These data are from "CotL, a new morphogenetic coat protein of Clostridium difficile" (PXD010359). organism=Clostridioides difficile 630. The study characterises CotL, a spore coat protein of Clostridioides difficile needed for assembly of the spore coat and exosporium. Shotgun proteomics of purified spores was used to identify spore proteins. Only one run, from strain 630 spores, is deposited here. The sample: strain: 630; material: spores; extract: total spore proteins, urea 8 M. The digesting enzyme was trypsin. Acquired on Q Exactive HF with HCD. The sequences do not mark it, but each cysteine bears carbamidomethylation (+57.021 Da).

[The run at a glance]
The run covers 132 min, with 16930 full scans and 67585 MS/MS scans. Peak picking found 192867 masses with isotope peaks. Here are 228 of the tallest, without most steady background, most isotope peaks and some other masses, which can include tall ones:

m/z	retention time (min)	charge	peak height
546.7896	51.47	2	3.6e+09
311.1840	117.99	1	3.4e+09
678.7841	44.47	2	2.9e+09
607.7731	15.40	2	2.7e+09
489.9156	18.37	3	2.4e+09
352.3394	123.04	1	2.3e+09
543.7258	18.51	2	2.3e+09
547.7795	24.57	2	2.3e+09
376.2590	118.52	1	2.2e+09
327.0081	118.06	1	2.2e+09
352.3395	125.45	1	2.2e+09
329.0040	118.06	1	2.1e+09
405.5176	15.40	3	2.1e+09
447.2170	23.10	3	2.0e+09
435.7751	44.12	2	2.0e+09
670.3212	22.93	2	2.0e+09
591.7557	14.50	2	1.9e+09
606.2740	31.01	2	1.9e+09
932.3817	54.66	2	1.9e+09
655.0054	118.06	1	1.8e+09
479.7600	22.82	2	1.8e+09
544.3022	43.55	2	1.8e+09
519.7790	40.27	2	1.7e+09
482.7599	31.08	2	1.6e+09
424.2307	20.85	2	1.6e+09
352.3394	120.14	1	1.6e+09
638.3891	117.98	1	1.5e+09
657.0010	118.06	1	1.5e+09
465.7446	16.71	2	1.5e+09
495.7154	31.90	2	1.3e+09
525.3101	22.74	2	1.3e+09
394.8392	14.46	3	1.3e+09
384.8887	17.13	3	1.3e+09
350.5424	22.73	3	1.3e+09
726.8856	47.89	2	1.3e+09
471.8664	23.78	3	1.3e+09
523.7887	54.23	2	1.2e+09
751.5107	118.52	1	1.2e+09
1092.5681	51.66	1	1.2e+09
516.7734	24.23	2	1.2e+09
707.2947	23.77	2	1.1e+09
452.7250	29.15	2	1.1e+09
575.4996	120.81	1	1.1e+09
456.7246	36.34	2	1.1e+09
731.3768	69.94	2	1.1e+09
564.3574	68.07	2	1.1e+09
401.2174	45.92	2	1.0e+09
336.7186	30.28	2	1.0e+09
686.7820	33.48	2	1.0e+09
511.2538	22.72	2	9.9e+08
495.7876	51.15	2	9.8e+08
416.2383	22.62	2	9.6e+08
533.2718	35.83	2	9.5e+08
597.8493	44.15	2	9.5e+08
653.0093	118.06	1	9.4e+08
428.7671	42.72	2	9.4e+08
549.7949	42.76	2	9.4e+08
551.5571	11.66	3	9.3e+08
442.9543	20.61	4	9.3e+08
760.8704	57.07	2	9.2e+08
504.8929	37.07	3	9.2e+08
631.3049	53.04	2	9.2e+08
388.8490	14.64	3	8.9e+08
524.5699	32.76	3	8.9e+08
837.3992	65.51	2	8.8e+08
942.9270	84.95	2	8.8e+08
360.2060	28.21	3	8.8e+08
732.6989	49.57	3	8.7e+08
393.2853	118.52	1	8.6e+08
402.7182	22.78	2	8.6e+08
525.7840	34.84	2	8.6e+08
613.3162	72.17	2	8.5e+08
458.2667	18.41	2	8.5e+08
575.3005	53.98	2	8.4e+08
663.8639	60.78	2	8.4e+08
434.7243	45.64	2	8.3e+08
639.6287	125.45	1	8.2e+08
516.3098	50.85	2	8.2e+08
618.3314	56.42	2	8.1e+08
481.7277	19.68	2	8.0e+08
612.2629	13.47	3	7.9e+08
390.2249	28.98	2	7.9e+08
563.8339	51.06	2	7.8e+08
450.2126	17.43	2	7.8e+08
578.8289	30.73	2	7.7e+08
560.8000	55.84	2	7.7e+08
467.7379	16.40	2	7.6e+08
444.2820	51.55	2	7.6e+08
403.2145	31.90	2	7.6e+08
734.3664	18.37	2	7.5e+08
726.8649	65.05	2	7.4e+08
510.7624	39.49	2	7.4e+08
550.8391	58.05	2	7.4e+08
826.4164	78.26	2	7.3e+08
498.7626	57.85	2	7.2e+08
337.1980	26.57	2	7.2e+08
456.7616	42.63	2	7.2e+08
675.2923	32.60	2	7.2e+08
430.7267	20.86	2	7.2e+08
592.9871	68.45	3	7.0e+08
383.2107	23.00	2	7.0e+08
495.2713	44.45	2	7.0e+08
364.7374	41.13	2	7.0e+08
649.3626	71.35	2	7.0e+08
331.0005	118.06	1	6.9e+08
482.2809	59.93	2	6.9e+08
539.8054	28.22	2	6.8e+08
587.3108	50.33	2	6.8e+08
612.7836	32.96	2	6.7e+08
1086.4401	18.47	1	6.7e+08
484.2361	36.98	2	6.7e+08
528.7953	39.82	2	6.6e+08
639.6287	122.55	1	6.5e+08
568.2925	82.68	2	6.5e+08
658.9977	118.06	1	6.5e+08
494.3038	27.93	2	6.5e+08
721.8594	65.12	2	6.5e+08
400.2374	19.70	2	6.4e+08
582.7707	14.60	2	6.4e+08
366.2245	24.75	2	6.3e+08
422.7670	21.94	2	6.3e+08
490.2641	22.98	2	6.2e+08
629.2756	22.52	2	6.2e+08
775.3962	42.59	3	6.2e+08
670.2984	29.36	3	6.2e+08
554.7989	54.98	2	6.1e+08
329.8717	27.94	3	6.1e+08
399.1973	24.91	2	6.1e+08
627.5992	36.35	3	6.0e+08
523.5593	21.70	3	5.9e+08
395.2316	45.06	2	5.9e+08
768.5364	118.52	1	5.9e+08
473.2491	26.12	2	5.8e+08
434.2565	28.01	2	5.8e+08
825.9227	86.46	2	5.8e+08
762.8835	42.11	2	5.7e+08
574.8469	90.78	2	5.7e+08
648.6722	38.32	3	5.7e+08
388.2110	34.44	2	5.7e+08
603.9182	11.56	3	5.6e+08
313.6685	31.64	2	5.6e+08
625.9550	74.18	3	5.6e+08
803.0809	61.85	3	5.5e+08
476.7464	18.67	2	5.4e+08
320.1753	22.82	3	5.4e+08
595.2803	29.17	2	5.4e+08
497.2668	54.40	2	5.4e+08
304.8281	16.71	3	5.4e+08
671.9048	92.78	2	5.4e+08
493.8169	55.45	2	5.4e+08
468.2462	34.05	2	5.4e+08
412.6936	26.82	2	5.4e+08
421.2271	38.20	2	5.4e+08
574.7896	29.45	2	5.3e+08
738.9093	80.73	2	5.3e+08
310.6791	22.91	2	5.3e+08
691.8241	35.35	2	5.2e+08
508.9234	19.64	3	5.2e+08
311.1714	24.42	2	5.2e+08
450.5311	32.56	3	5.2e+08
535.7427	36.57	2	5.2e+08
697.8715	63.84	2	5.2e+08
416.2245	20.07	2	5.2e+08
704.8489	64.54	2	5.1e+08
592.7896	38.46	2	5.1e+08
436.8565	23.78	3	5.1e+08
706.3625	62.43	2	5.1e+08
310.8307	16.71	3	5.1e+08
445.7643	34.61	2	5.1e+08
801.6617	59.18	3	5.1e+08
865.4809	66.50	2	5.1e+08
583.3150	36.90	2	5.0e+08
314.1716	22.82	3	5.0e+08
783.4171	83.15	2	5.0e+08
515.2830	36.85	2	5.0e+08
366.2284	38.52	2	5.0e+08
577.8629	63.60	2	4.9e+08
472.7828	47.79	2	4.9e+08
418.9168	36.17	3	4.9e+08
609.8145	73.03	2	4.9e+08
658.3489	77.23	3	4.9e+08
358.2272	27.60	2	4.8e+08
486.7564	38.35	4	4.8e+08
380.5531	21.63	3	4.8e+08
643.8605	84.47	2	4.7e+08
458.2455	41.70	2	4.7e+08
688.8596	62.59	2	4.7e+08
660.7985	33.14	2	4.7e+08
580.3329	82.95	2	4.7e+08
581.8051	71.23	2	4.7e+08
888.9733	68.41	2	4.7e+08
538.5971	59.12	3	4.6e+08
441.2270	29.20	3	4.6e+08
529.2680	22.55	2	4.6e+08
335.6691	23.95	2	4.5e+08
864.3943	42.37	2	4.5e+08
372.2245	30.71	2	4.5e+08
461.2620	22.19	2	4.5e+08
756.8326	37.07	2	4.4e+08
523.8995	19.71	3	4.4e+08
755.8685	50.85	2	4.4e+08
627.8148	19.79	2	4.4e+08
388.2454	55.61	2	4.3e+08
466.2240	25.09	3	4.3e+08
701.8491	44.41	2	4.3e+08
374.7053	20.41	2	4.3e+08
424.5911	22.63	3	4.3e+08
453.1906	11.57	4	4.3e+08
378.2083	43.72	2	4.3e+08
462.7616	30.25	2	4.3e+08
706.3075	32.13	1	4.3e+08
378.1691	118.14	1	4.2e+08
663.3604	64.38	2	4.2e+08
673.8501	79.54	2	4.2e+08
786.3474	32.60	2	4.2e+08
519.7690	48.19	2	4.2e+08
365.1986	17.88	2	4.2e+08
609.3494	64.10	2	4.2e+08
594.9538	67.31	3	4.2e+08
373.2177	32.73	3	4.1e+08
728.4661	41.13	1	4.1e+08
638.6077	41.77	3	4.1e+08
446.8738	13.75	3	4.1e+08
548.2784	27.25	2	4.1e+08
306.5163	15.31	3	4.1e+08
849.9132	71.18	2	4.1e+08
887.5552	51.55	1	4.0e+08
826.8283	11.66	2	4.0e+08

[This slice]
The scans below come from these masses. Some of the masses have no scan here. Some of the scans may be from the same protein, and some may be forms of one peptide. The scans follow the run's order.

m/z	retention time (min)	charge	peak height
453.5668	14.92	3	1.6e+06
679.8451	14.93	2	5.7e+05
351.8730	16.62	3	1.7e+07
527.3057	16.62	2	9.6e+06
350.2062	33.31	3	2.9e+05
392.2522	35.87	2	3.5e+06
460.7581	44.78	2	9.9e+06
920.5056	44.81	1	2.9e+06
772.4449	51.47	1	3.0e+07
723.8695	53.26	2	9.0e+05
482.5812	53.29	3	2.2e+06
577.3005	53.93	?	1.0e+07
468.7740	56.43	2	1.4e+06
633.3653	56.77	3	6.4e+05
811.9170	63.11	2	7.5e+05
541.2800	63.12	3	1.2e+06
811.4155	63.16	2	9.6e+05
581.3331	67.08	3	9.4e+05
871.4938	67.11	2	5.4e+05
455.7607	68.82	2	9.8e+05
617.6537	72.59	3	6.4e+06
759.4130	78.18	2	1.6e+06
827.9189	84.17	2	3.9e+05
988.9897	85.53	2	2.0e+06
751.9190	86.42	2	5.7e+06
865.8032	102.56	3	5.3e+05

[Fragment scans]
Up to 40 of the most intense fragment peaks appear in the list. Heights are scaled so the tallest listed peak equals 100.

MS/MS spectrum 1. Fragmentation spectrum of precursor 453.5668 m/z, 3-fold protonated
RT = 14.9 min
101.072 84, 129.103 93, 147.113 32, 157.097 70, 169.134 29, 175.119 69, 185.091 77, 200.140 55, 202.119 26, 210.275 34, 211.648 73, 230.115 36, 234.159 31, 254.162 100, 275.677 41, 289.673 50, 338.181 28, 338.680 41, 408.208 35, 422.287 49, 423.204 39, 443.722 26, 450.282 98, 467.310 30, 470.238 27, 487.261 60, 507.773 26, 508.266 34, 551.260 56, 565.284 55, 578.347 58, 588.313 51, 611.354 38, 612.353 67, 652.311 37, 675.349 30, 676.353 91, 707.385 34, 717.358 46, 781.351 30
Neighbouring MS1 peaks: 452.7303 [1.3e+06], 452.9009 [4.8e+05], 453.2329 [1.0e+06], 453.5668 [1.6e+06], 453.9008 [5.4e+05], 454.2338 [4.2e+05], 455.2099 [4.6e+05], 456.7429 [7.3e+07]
Labelled peaks:
175.119,y1 +R
423.204,y3 +M(+15.99)T
551.260,y4 +Q
652.311,y5 +T
781.351,y6 +E
254.162,b2 +PR
450.282,b4 +PV
578.347,b5 +Q
289.673,b5++
707.385,b6 +E
487.261,y4-CH4SO
588.313,y5-CH4SO
717.358,y6-CH4SO
422.287,a4
101.072,imm Q
Peptide matches:
1. PRPVQETQM(+15.99)TR - 99%
Source protein: Stage 0 sporulation protein A homolog (spo0A, P52938)

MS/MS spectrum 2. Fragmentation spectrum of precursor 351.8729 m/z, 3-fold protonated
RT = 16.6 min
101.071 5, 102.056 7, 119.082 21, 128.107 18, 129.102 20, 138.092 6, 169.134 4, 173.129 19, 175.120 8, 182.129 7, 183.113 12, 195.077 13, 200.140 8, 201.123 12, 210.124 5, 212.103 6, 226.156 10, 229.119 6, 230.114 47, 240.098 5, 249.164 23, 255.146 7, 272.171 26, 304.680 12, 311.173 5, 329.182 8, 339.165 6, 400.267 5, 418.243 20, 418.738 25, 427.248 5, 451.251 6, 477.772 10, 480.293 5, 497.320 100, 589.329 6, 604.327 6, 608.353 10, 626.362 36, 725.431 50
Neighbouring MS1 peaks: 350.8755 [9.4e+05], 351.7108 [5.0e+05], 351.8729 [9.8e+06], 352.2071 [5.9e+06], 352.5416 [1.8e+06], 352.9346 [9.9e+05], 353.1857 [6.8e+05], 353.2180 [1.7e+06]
Labelled peaks:
175.120,y1 +R
272.171,y2 +P
400.267,y3 +K
497.320,y4 +P
249.164,y4++
626.362,y5 +E
725.431,y6 +V
427.248,y7++ +Q
477.772,y8++ +T
201.123,b2 +VT
329.182,b3 +Q
255.146,y2-NH3
480.293,y4-NH3
608.353,y5-H2O
304.680,y5-H2O++
418.243,y7-H2O++
418.738,y7-NH3++
183.113,b2-H2O
311.173,b3-H2O
173.129,a2
212.103,internal TQ-H2O
226.156,internal PK
229.119,internal VE
230.114,internal TQ
101.071,imm Q
102.056,imm E
Peptide matches:
1. VTQVEPKPR - 99%
Source protein: Stage 0 sporulation protein A homolog (spo0A, P52938)

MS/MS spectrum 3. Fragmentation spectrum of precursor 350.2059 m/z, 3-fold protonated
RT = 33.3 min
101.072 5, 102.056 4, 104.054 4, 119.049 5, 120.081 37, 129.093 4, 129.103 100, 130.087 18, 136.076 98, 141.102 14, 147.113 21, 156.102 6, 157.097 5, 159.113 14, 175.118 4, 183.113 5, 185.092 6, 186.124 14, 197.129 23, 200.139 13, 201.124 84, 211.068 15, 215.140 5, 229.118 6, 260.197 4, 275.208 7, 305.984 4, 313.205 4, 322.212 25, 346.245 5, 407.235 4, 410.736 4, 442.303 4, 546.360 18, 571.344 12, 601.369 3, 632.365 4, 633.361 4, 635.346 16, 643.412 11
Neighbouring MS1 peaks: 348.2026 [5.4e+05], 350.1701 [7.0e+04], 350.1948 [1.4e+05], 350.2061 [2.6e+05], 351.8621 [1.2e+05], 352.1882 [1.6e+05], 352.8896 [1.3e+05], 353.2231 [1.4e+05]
Labelled peaks:
147.113,y1 +K
275.208,y2 +K
346.245,y3 +A
546.360,y5 +SI
643.412,y6 +P
322.212,y6++
129.103,y1-H2O
130.087,y1-NH3
442.303,y4-NH3
313.205,y6-H2O++
102.056,a1
215.140,a2
136.076,imm Y
Peptide matches:
1. ELYPSIAKK - 99%
Source protein: Stage 0 sporulation protein A homolog (spo0A, P52938)

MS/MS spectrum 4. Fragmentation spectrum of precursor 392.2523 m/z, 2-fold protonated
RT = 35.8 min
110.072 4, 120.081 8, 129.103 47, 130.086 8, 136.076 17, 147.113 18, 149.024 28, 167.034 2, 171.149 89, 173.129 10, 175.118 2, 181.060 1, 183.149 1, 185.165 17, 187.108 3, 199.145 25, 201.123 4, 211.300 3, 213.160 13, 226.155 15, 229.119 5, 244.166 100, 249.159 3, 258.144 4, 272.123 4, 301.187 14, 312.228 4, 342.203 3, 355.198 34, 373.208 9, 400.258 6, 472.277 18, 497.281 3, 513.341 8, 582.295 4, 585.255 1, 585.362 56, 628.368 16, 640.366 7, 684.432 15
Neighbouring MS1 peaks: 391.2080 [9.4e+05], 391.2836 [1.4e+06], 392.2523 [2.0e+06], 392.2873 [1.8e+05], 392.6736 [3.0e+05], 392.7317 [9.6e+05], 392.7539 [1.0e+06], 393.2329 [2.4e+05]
Labelled peaks:
147.113,y1 +K
244.166,y2 +P
373.208,y3 +E
472.277,y4 +V
585.362,y5 +I
684.432,y6 +V
199.145,b2 +VV
312.228,b3 +I
129.103,y1-H2O
130.086,y1-NH3
226.155,y2-H2O
355.198,y3-H2O
171.149,a2
185.165,internal VI-CO
201.123,internal VE-CO
213.160,internal VI
229.119,internal VE
342.203,internal IVE
Peptide matches:
1. VVIVEPK - 99%
Source protein: Cell division protein SepF (sepF, Q182V6)

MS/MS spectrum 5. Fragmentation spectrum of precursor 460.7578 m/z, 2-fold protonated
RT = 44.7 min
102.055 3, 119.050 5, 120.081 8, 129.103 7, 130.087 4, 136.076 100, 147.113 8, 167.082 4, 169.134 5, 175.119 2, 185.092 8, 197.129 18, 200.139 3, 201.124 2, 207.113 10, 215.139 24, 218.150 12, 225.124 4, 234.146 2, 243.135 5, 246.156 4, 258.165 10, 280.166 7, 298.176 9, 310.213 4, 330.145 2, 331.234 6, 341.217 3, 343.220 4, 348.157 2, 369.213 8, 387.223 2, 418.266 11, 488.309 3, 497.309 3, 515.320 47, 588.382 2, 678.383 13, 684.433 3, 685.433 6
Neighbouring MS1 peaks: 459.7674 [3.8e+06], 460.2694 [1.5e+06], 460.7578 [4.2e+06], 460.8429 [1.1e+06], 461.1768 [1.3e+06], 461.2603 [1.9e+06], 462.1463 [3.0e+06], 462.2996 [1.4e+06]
Against scan 3, this peptide measures about 128.09 Da lighter. The peaks in common include scan 3's y1. Shifted by that mass, divided by the ion's charge: scan 3's y3 to 218.150 (y2 here), y5 to 418.266 (y4 here), y6 to 515.320 (y5 here), y6++ to 258.165 (y5++ here).
Labelled peaks:
147.113,y1 +K
218.150,y2 +A
331.234,y3 +I
418.266,y4 +S
515.320,y5 +P
258.165,y5++
678.383,y6 +Y
243.135,b2 +EL
129.103,y1-H2O
130.087,y1-NH3
200.139,y2-H2O
201.124,y2-NH3
497.309,y5-H2O
225.124,b2-H2O
102.055,a1
215.139,a2
167.082,internal PS-H2O
185.092,internal PS
280.166,internal PSI-H2O
298.176,internal PSI
330.145,internal YPS-H2O
348.157,internal YPS
369.213,internal PSIA
136.076,imm Y
Peptide matches:
1. ELYPSIAK - 99%
Source protein: Stage 0 sporulation protein A homolog (spo0A, P52938)

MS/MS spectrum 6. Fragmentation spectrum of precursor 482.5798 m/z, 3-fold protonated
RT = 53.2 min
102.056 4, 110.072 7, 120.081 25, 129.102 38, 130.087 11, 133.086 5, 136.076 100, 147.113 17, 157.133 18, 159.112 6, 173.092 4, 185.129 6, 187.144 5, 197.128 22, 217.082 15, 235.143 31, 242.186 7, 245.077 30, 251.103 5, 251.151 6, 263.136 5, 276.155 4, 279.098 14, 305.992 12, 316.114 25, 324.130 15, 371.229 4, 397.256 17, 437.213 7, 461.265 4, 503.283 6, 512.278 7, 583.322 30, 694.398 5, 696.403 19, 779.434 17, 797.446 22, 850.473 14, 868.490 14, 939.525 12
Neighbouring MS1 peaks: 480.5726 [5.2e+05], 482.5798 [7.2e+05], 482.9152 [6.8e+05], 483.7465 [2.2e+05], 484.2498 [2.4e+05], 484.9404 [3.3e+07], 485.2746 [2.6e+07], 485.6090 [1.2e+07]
Labelled peaks:
147.113,y1 +K
397.256,y3 +HL
512.278,y4 +D
583.322,y5 +A
696.403,y6 +I
797.446,y7 +T
868.490,y8 +A
939.525,y9 +A
263.136,b2 +VY
129.102,y1-H2O
130.087,y1-NH3
242.186,y2-H2O
779.434,y7-H2O
850.473,y8-H2O
461.265,y9-H2O++
235.143,a2
157.133,internal IA-CO
173.092,internal AT
185.129,internal IA
217.082,internal DE-CO
245.077,internal DE
251.103,internal YD-CO
251.151,internal HL
279.098,internal YD
316.114,internal DEA
324.130,internal ADH
437.213,internal IADH
102.056,imm E
110.072,imm H
136.076,imm Y
Peptide matches:
1. VYDEAATIADHLK - 99%
Source protein: Cell division protein SepF (sepF, Q182V6)

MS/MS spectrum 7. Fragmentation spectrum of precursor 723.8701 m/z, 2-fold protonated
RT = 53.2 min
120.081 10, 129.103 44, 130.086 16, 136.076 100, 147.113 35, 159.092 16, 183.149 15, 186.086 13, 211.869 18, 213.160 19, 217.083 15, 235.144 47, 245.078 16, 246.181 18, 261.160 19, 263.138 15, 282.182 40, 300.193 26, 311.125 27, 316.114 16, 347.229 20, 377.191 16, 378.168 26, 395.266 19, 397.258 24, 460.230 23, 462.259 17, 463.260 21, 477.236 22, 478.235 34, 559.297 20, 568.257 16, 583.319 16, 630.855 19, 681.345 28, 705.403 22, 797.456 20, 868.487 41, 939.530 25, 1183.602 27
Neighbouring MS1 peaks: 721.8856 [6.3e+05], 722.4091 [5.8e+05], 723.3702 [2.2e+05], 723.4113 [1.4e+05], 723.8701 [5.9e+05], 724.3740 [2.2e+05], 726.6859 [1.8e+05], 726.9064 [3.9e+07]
Labelled peaks:
147.113,y1 +K
397.258,y3 +HL
583.319,y5 +AD
797.456,y7 +TI
868.487,y8 +A
939.530,y9 +A
1183.602,y11 +DE
263.138,b2 +VY
378.168,b3 +D
129.103,y1-H2O
130.086,y1-NH3
235.144,a2
316.114,internal DEA
136.076,imm Y
Peptide matches:
1. VYDEAATIADHLK with an M+1 precursor - 99%
Source protein: Cell division protein SepF (sepF, Q182V6)

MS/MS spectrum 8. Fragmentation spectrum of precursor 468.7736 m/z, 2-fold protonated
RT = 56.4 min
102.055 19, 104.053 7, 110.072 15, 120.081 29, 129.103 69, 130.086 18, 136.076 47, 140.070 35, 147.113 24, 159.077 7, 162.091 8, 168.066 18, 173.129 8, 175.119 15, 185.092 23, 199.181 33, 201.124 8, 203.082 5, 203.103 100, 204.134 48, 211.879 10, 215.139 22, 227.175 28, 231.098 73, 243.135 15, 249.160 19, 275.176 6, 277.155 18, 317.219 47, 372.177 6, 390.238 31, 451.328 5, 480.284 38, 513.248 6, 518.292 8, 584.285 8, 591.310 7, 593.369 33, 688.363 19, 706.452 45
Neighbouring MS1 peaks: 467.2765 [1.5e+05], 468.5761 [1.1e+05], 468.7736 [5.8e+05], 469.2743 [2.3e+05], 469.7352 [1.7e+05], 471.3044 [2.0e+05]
Labelled peaks:
147.113,y1 +K
204.134,y2 +G
317.219,y3 +L
480.284,y4 +Y
593.369,y5 +L
706.452,y6 +I
231.098,b2 +TE
129.103,y1-H2O
130.086,y1-NH3
203.103,a2
199.181,internal IL-CO
215.139,internal EI-CO
227.175,internal IL
243.135,internal EI
249.160,internal LY-CO
277.155,internal LY
390.238,internal ILY
102.055,imm E
136.076,imm Y
Peptide matches:
1. TEILYLGK - 99%
Source protein: NADPH-dependent FMN reductase (CD630_16740, Q186N1)

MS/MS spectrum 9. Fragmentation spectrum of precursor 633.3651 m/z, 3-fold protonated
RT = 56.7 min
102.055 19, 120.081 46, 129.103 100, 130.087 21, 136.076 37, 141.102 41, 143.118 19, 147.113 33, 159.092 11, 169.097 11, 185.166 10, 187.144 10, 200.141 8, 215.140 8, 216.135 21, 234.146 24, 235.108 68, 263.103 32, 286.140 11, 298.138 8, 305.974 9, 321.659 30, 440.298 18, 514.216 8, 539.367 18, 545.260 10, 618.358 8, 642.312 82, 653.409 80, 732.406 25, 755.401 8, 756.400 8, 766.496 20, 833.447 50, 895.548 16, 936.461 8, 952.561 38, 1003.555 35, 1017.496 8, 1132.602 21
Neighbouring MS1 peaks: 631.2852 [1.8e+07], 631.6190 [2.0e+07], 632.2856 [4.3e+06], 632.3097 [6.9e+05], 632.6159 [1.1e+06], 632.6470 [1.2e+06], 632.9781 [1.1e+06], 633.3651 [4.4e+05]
Labelled peaks:
147.113,y1 +K
618.358,y5
732.406,y6 +N
833.447,y7 +T
1003.555,y9 +GL
1132.602,y10 +E
440.298,b4
539.367,b5 +V
653.409,b6 +N
766.496,b7 +L
952.561,b9 +EG
129.103,y1-H2O
130.087,y1-NH3
102.055,imm E
Peptide matches:
1. RAVIVNLEGLTNSEVRK - 99%
Source protein: Cell division protein SepF (sepF, Q182V6)

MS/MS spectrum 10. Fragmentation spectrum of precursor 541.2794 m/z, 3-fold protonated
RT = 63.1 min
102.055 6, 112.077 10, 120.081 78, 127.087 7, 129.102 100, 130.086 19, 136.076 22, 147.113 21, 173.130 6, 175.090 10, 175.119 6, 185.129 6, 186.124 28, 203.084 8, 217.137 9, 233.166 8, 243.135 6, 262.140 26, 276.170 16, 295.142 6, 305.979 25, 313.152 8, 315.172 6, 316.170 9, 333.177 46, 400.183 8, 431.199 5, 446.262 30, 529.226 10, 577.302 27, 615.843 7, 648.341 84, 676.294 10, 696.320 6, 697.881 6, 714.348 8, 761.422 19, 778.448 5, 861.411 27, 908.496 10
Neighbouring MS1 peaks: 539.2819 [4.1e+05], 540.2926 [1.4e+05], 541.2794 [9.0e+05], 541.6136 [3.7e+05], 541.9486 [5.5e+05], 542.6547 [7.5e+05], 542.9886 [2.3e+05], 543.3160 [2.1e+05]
Labelled peaks:
147.113,y1 +K
262.140,y2 +D
333.177,y3 +A
446.262,y4 +I
577.302,y5 +M
648.341,y6 +A
761.422,y7 +I
908.496,y8 +F
186.124,b2 +GK
714.348,b7
861.411,b8 +F
129.102,y1-H2O
130.086,y1-NH3
175.090,internal AM-CO
185.129,internal IA
203.084,internal AM
295.142,internal PTN-H2O
313.152,internal PTN
316.170,internal IAM
400.183,internal PTNS
431.199,internal MIAD
529.226,internal PTNSE
676.294,internal PTNSEF
102.055,imm E
120.081,imm F
Peptide matches:
1. GKPTNSEFIAMIADK - 99%
Source protein: Stage 0 sporulation protein A homolog (spo0A, P52938)

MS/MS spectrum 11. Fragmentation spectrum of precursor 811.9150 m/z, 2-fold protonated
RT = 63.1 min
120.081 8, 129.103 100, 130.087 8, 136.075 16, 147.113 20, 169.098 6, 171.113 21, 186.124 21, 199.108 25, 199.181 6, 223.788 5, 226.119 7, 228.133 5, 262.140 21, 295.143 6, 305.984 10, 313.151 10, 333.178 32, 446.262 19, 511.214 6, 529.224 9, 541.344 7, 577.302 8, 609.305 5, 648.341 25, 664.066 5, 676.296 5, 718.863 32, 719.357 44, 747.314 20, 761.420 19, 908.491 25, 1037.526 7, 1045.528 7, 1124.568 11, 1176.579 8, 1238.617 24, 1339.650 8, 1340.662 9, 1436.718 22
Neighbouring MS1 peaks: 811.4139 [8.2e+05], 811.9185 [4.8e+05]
Labelled peaks:
147.113,y1 +K
262.140,y2 +D
333.178,y3 +A
446.262,y4 +I
577.302,y5 +M
648.341,y6 +A
761.420,y7 +I
908.491,y8 +F
1037.526,y9 +E
1124.568,y10 +S
1238.617,y11 +N
1339.650,y12 +T
1436.718,y13 +P
718.863,y13++
186.124,b2 +GK
1045.528,b10
1176.579,b11 +M
129.103,y1-H2O
130.087,y1-NH3
169.098,b2-NH3
171.113,internal PT-CO
199.108,internal PT
313.151,internal PTN
529.224,internal PTNSE
676.296,internal PTNSEF
120.081,imm F
1340.662,y12 iso1
Peptide matches:
1. GKPTNSEFIAMIADK with an M+1 precursor - 99%
Source protein: Stage 0 sporulation protein A homolog (spo0A, P52938)

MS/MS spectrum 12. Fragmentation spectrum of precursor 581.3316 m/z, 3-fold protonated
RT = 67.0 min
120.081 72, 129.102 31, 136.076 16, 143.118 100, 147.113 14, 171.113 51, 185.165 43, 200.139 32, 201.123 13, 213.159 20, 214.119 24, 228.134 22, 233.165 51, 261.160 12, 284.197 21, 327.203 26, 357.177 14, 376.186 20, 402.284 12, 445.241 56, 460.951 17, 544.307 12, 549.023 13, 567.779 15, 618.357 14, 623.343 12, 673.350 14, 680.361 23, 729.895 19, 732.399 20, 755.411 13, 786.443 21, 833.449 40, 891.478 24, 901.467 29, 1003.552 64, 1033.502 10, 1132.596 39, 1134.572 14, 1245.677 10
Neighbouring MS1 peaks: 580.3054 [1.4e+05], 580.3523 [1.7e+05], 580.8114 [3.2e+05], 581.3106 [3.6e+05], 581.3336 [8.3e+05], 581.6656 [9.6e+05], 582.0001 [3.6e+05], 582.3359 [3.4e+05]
Against scan 9, this peptide measures about 156.10 Da lighter. The peaks in common include scan 9's y1, y5, y6, y7, y9 and y10. Moved by the same mass: scan 9's b4 to 284.197 (b3 here).
Labelled peaks:
147.113,y1 +K
402.284,y3 +VR
618.357,y5 +SE
732.399,y6 +N
833.449,y7 +T
1003.552,y9 +GL
1132.596,y10 +E
1245.677,y11 +L
623.343,y11++
680.361,y12++ +N
729.895,y13++ +V
786.443,y14++ +I
171.113,b2 +AV
284.197,b3 +I
129.102,y1-H2O
143.118,a2
185.165,internal VI-CO
200.139,internal NL-CO
213.159,internal VI
214.119,internal VN
228.134,internal NL
327.203,internal IVN
357.177,internal NLE
Peptide matches:
1. AVIVNLEGLTNSEVRK - 99%
Source protein: Cell division protein SepF (sepF, Q182V6)

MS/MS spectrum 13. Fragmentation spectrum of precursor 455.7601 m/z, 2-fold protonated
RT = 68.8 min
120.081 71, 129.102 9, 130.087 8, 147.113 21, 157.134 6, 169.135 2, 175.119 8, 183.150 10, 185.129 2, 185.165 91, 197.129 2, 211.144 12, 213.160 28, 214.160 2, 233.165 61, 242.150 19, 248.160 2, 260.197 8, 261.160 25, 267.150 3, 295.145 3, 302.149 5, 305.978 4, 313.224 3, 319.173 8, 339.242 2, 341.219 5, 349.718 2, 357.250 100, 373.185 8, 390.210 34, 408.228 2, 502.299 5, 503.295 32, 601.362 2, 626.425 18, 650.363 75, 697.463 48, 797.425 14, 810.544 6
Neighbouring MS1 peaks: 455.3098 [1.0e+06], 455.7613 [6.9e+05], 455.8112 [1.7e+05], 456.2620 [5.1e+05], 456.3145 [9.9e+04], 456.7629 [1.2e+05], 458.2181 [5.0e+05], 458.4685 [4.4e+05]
Labelled peaks:
175.119,y1 +R
319.173,y3 +GS
390.210,y4 +A
503.295,y5 +I
650.363,y6 +F
797.425,y7 +F
261.160,b2 +LF
408.228,b3 +F
302.149,y3-NH3
373.185,y4-NH3
233.165,a2
157.134,internal IA-CO
185.129,internal IA
242.150,internal IAG
267.150,internal FF-CO
295.145,internal FF
120.081,imm F
Peptide matches:
1. LFFIAGSR - 98%
Source protein: NADPH-dependent FMN reductase (CD630_16740, Q186N1)

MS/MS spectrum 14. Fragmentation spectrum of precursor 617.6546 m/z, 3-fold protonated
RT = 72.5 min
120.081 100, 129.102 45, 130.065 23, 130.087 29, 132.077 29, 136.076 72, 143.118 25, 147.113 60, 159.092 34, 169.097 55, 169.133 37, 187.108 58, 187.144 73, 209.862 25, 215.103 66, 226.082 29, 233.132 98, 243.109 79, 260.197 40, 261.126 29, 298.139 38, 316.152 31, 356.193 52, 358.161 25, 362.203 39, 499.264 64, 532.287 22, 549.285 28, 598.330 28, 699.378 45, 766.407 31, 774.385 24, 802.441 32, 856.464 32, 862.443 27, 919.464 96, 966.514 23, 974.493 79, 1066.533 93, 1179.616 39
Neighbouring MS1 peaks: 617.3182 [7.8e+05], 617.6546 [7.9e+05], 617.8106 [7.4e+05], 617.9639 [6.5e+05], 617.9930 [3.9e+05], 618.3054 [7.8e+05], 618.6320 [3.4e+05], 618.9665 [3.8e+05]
Labelled peaks:
147.113,y1 +K
362.203,y3 +NT
499.264,y4 +H
598.330,y5 +V
699.378,y6 +T
862.443,y7 +Y
919.464,y8 +G
1066.533,y9 +F
1179.616,y10 +L
215.103,b2 +VD
316.152,b3 +T
129.102,y1-H2O
130.087,y1-NH3
298.139,b3-H2O
766.407,b7-H2O
187.108,a2
243.109,internal NQ
356.193,internal INQ
120.081,imm F
136.076,imm Y
Peptide matches:
1. VDTINQLFGYTVHNTK with an M+1 precursor - 99%
Source protein: Stage 0 sporulation protein A homolog (spo0A, P52938)

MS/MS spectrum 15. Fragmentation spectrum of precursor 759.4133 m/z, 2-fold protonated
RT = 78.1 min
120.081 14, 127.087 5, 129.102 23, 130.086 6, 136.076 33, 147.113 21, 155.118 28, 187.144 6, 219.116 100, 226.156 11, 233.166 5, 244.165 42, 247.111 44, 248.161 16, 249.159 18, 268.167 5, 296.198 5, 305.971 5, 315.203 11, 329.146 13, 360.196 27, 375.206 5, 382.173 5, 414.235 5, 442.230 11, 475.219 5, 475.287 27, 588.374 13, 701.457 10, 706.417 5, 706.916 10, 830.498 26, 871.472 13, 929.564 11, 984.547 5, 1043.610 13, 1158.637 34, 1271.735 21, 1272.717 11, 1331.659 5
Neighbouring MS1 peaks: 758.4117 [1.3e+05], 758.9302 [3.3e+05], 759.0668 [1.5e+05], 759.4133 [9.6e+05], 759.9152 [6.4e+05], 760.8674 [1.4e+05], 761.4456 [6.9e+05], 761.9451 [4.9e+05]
Labelled peaks:
147.113,y1 +K
248.161,y2 +T
475.287,y5 +GAV
588.374,y6 +L
701.457,y7 +L
830.498,y8 +E
929.564,y9 +V
1043.610,y10 +N
1158.637,y11 +D
247.111,b2 +M(+15.99)V
360.196,b3 +I
475.219,b4 +D
129.102,y1-H2O
130.086,y1-NH3
296.198,b3-CH4SO
219.116,a2
329.146,internal DNV
442.230,internal VIDN
Peptide matches:
1. M(+15.99)VIDNVELLGAVTK - 99%
Source protein: Stage 0 sporulation protein A homolog (spo0A, P52938)

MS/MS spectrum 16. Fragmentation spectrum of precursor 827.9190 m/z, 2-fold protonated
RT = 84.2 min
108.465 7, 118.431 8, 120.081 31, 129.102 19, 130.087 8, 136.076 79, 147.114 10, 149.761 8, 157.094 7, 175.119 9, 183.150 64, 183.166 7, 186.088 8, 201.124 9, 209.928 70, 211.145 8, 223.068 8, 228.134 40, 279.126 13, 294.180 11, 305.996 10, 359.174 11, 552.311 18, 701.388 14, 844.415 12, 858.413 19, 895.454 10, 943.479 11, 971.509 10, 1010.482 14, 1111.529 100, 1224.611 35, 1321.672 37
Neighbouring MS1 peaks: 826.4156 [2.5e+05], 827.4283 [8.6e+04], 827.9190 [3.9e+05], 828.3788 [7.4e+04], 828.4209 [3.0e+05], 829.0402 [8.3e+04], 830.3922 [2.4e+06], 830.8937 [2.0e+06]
Labelled peaks: nothing assigned
Peptide matches: none found

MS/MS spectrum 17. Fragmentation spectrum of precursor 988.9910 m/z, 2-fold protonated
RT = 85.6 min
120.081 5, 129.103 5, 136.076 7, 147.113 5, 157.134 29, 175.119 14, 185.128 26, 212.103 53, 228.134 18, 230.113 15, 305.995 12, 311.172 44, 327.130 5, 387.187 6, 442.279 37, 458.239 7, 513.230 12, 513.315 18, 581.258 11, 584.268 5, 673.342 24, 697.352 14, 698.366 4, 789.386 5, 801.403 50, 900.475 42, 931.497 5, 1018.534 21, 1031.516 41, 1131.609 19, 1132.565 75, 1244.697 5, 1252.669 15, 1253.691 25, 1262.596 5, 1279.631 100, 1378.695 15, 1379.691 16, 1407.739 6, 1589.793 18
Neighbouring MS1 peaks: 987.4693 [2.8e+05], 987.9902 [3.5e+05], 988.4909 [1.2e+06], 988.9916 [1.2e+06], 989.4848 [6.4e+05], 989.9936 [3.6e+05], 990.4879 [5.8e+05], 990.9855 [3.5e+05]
Labelled peaks: nothing assigned
Peptide matches: none found
Part of the spectrum fits: ALSDPNVFTMVQCAPAVR, charge 2, m/z 988.48; its peaks: y1 175.119, b2 185.128, b4 387.187, y4 442.279, y5 513.315, y6 673.342, b7 697.352, y7 801.403, y8 900.475, y9 1031.516, y10 1132.565, y11 1279.631, y12 1378.695, y14 1589.793

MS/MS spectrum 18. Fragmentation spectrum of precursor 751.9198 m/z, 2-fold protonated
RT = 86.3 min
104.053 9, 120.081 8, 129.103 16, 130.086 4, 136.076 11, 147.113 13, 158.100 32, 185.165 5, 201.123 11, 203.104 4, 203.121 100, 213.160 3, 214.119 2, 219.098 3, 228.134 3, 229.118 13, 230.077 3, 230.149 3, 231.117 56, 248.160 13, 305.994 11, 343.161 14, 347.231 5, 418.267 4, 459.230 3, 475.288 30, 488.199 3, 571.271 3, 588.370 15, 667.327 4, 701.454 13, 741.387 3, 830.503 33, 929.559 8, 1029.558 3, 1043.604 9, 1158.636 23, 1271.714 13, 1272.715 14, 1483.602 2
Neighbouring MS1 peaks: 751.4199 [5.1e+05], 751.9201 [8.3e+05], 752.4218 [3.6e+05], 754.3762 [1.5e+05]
Labelled peaks:
147.113,y1 +K
248.160,y2 +T
347.231,y3 +V
418.267,y4 +A
475.288,y5 +G
588.370,y6 +L
701.454,y7 +L
830.503,y8 +E
929.559,y9 +V
1043.604,y10 +N
1158.636,y11 +D
1271.714,y12 +I
231.117,b2 +MV
459.230,b4 +ID
129.103,y1-H2O
130.086,y1-NH3
230.149,y2-H2O
203.121,a2
185.165,internal VI-CO
201.123,internal VT
213.160,internal VI
214.119,internal NV
228.134,internal GAV
229.118,internal ID
230.077,internal DN
343.161,internal IDN
104.053,imm M
1272.715,y12 iso1
Peptide matches:
1. MVIDNVELLGAVTK with an M+1 precursor - 99%
Source protein: Stage 0 sporulation protein A homolog (spo0A, P52938)

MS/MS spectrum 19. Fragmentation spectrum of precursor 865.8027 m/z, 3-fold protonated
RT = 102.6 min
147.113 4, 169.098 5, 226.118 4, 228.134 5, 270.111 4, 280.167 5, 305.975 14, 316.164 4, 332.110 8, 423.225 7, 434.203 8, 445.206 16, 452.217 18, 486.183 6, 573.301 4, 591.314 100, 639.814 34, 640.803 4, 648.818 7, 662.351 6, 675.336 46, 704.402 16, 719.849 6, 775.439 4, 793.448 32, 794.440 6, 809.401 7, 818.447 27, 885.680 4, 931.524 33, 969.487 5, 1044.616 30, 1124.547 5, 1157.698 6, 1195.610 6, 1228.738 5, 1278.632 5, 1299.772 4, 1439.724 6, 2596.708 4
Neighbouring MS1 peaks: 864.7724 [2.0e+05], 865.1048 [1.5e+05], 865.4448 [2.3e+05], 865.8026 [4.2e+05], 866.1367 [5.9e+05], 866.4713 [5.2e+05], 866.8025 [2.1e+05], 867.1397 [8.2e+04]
Labelled peaks: nothing assigned
Peptide matches: not identified

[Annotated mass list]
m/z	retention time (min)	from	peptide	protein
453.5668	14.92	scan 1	PRPVQETQM(+15.99)TR	spo0A
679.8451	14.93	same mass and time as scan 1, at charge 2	PRPVQETQM(+15.99)TR	spo0A
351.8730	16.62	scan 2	VTQVEPKPR	spo0A
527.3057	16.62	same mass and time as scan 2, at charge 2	VTQVEPKPR	spo0A
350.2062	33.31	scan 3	ELYPSIAKK	spo0A
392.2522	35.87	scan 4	VVIVEPK	sepF
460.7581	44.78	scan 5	ELYPSIAK	spo0A
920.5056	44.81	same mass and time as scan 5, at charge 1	ELYPSIAK	spo0A
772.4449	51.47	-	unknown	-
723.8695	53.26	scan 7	VYDEAATIADHLK with an M+1 precursor	sepF
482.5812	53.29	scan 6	VYDEAATIADHLK	sepF
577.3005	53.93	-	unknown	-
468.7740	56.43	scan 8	TEILYLGK	NADPH-dependent FMN reductase (Q186N1)
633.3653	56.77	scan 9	RAVIVNLEGLTNSEVRK	sepF
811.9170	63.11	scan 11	GKPTNSEFIAMIADK with an M+1 precursor	spo0A
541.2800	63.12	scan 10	GKPTNSEFIAMIADK	spo0A
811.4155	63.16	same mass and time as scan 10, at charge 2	GKPTNSEFIAMIADK	spo0A
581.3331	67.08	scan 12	AVIVNLEGLTNSEVRK	sepF
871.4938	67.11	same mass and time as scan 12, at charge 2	AVIVNLEGLTNSEVRK	sepF
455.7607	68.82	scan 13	LFFIAGSR	NADPH-dependent FMN reductase (Q186N1)
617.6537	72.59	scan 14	VDTINQLFGYTVHNTK with an M+1 precursor	spo0A
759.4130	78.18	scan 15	M(+15.99)VIDNVELLGAVTK	spo0A
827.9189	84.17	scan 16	unknown	-
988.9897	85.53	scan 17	unknown	-
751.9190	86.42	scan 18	MVIDNVELLGAVTK with an M+1 precursor	spo0A
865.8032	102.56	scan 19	unknown	-

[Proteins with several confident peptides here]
- Scans 1, 2, 3, 5, 10, 11, 14, 15 and 18: 7 peptides of Stage 0 sporulation protein A homolog (spo0A, P52938). These scans cover residues 132-149, 188-210 and 235-265 of its 274 residues.
- Scans 4, 6, 7, 9 and 12: 4 peptides of Cell division protein SepF (sepF, Q182V6). These scans cover residues 61-80 and 83-99 of its 152 residues.
- Scans 8 and 13: 2 peptides of NADPH-dependent FMN reductase (CD630_16740, Q186N1). These scans cover residues 34-41 and 100-107 of its 206 residues.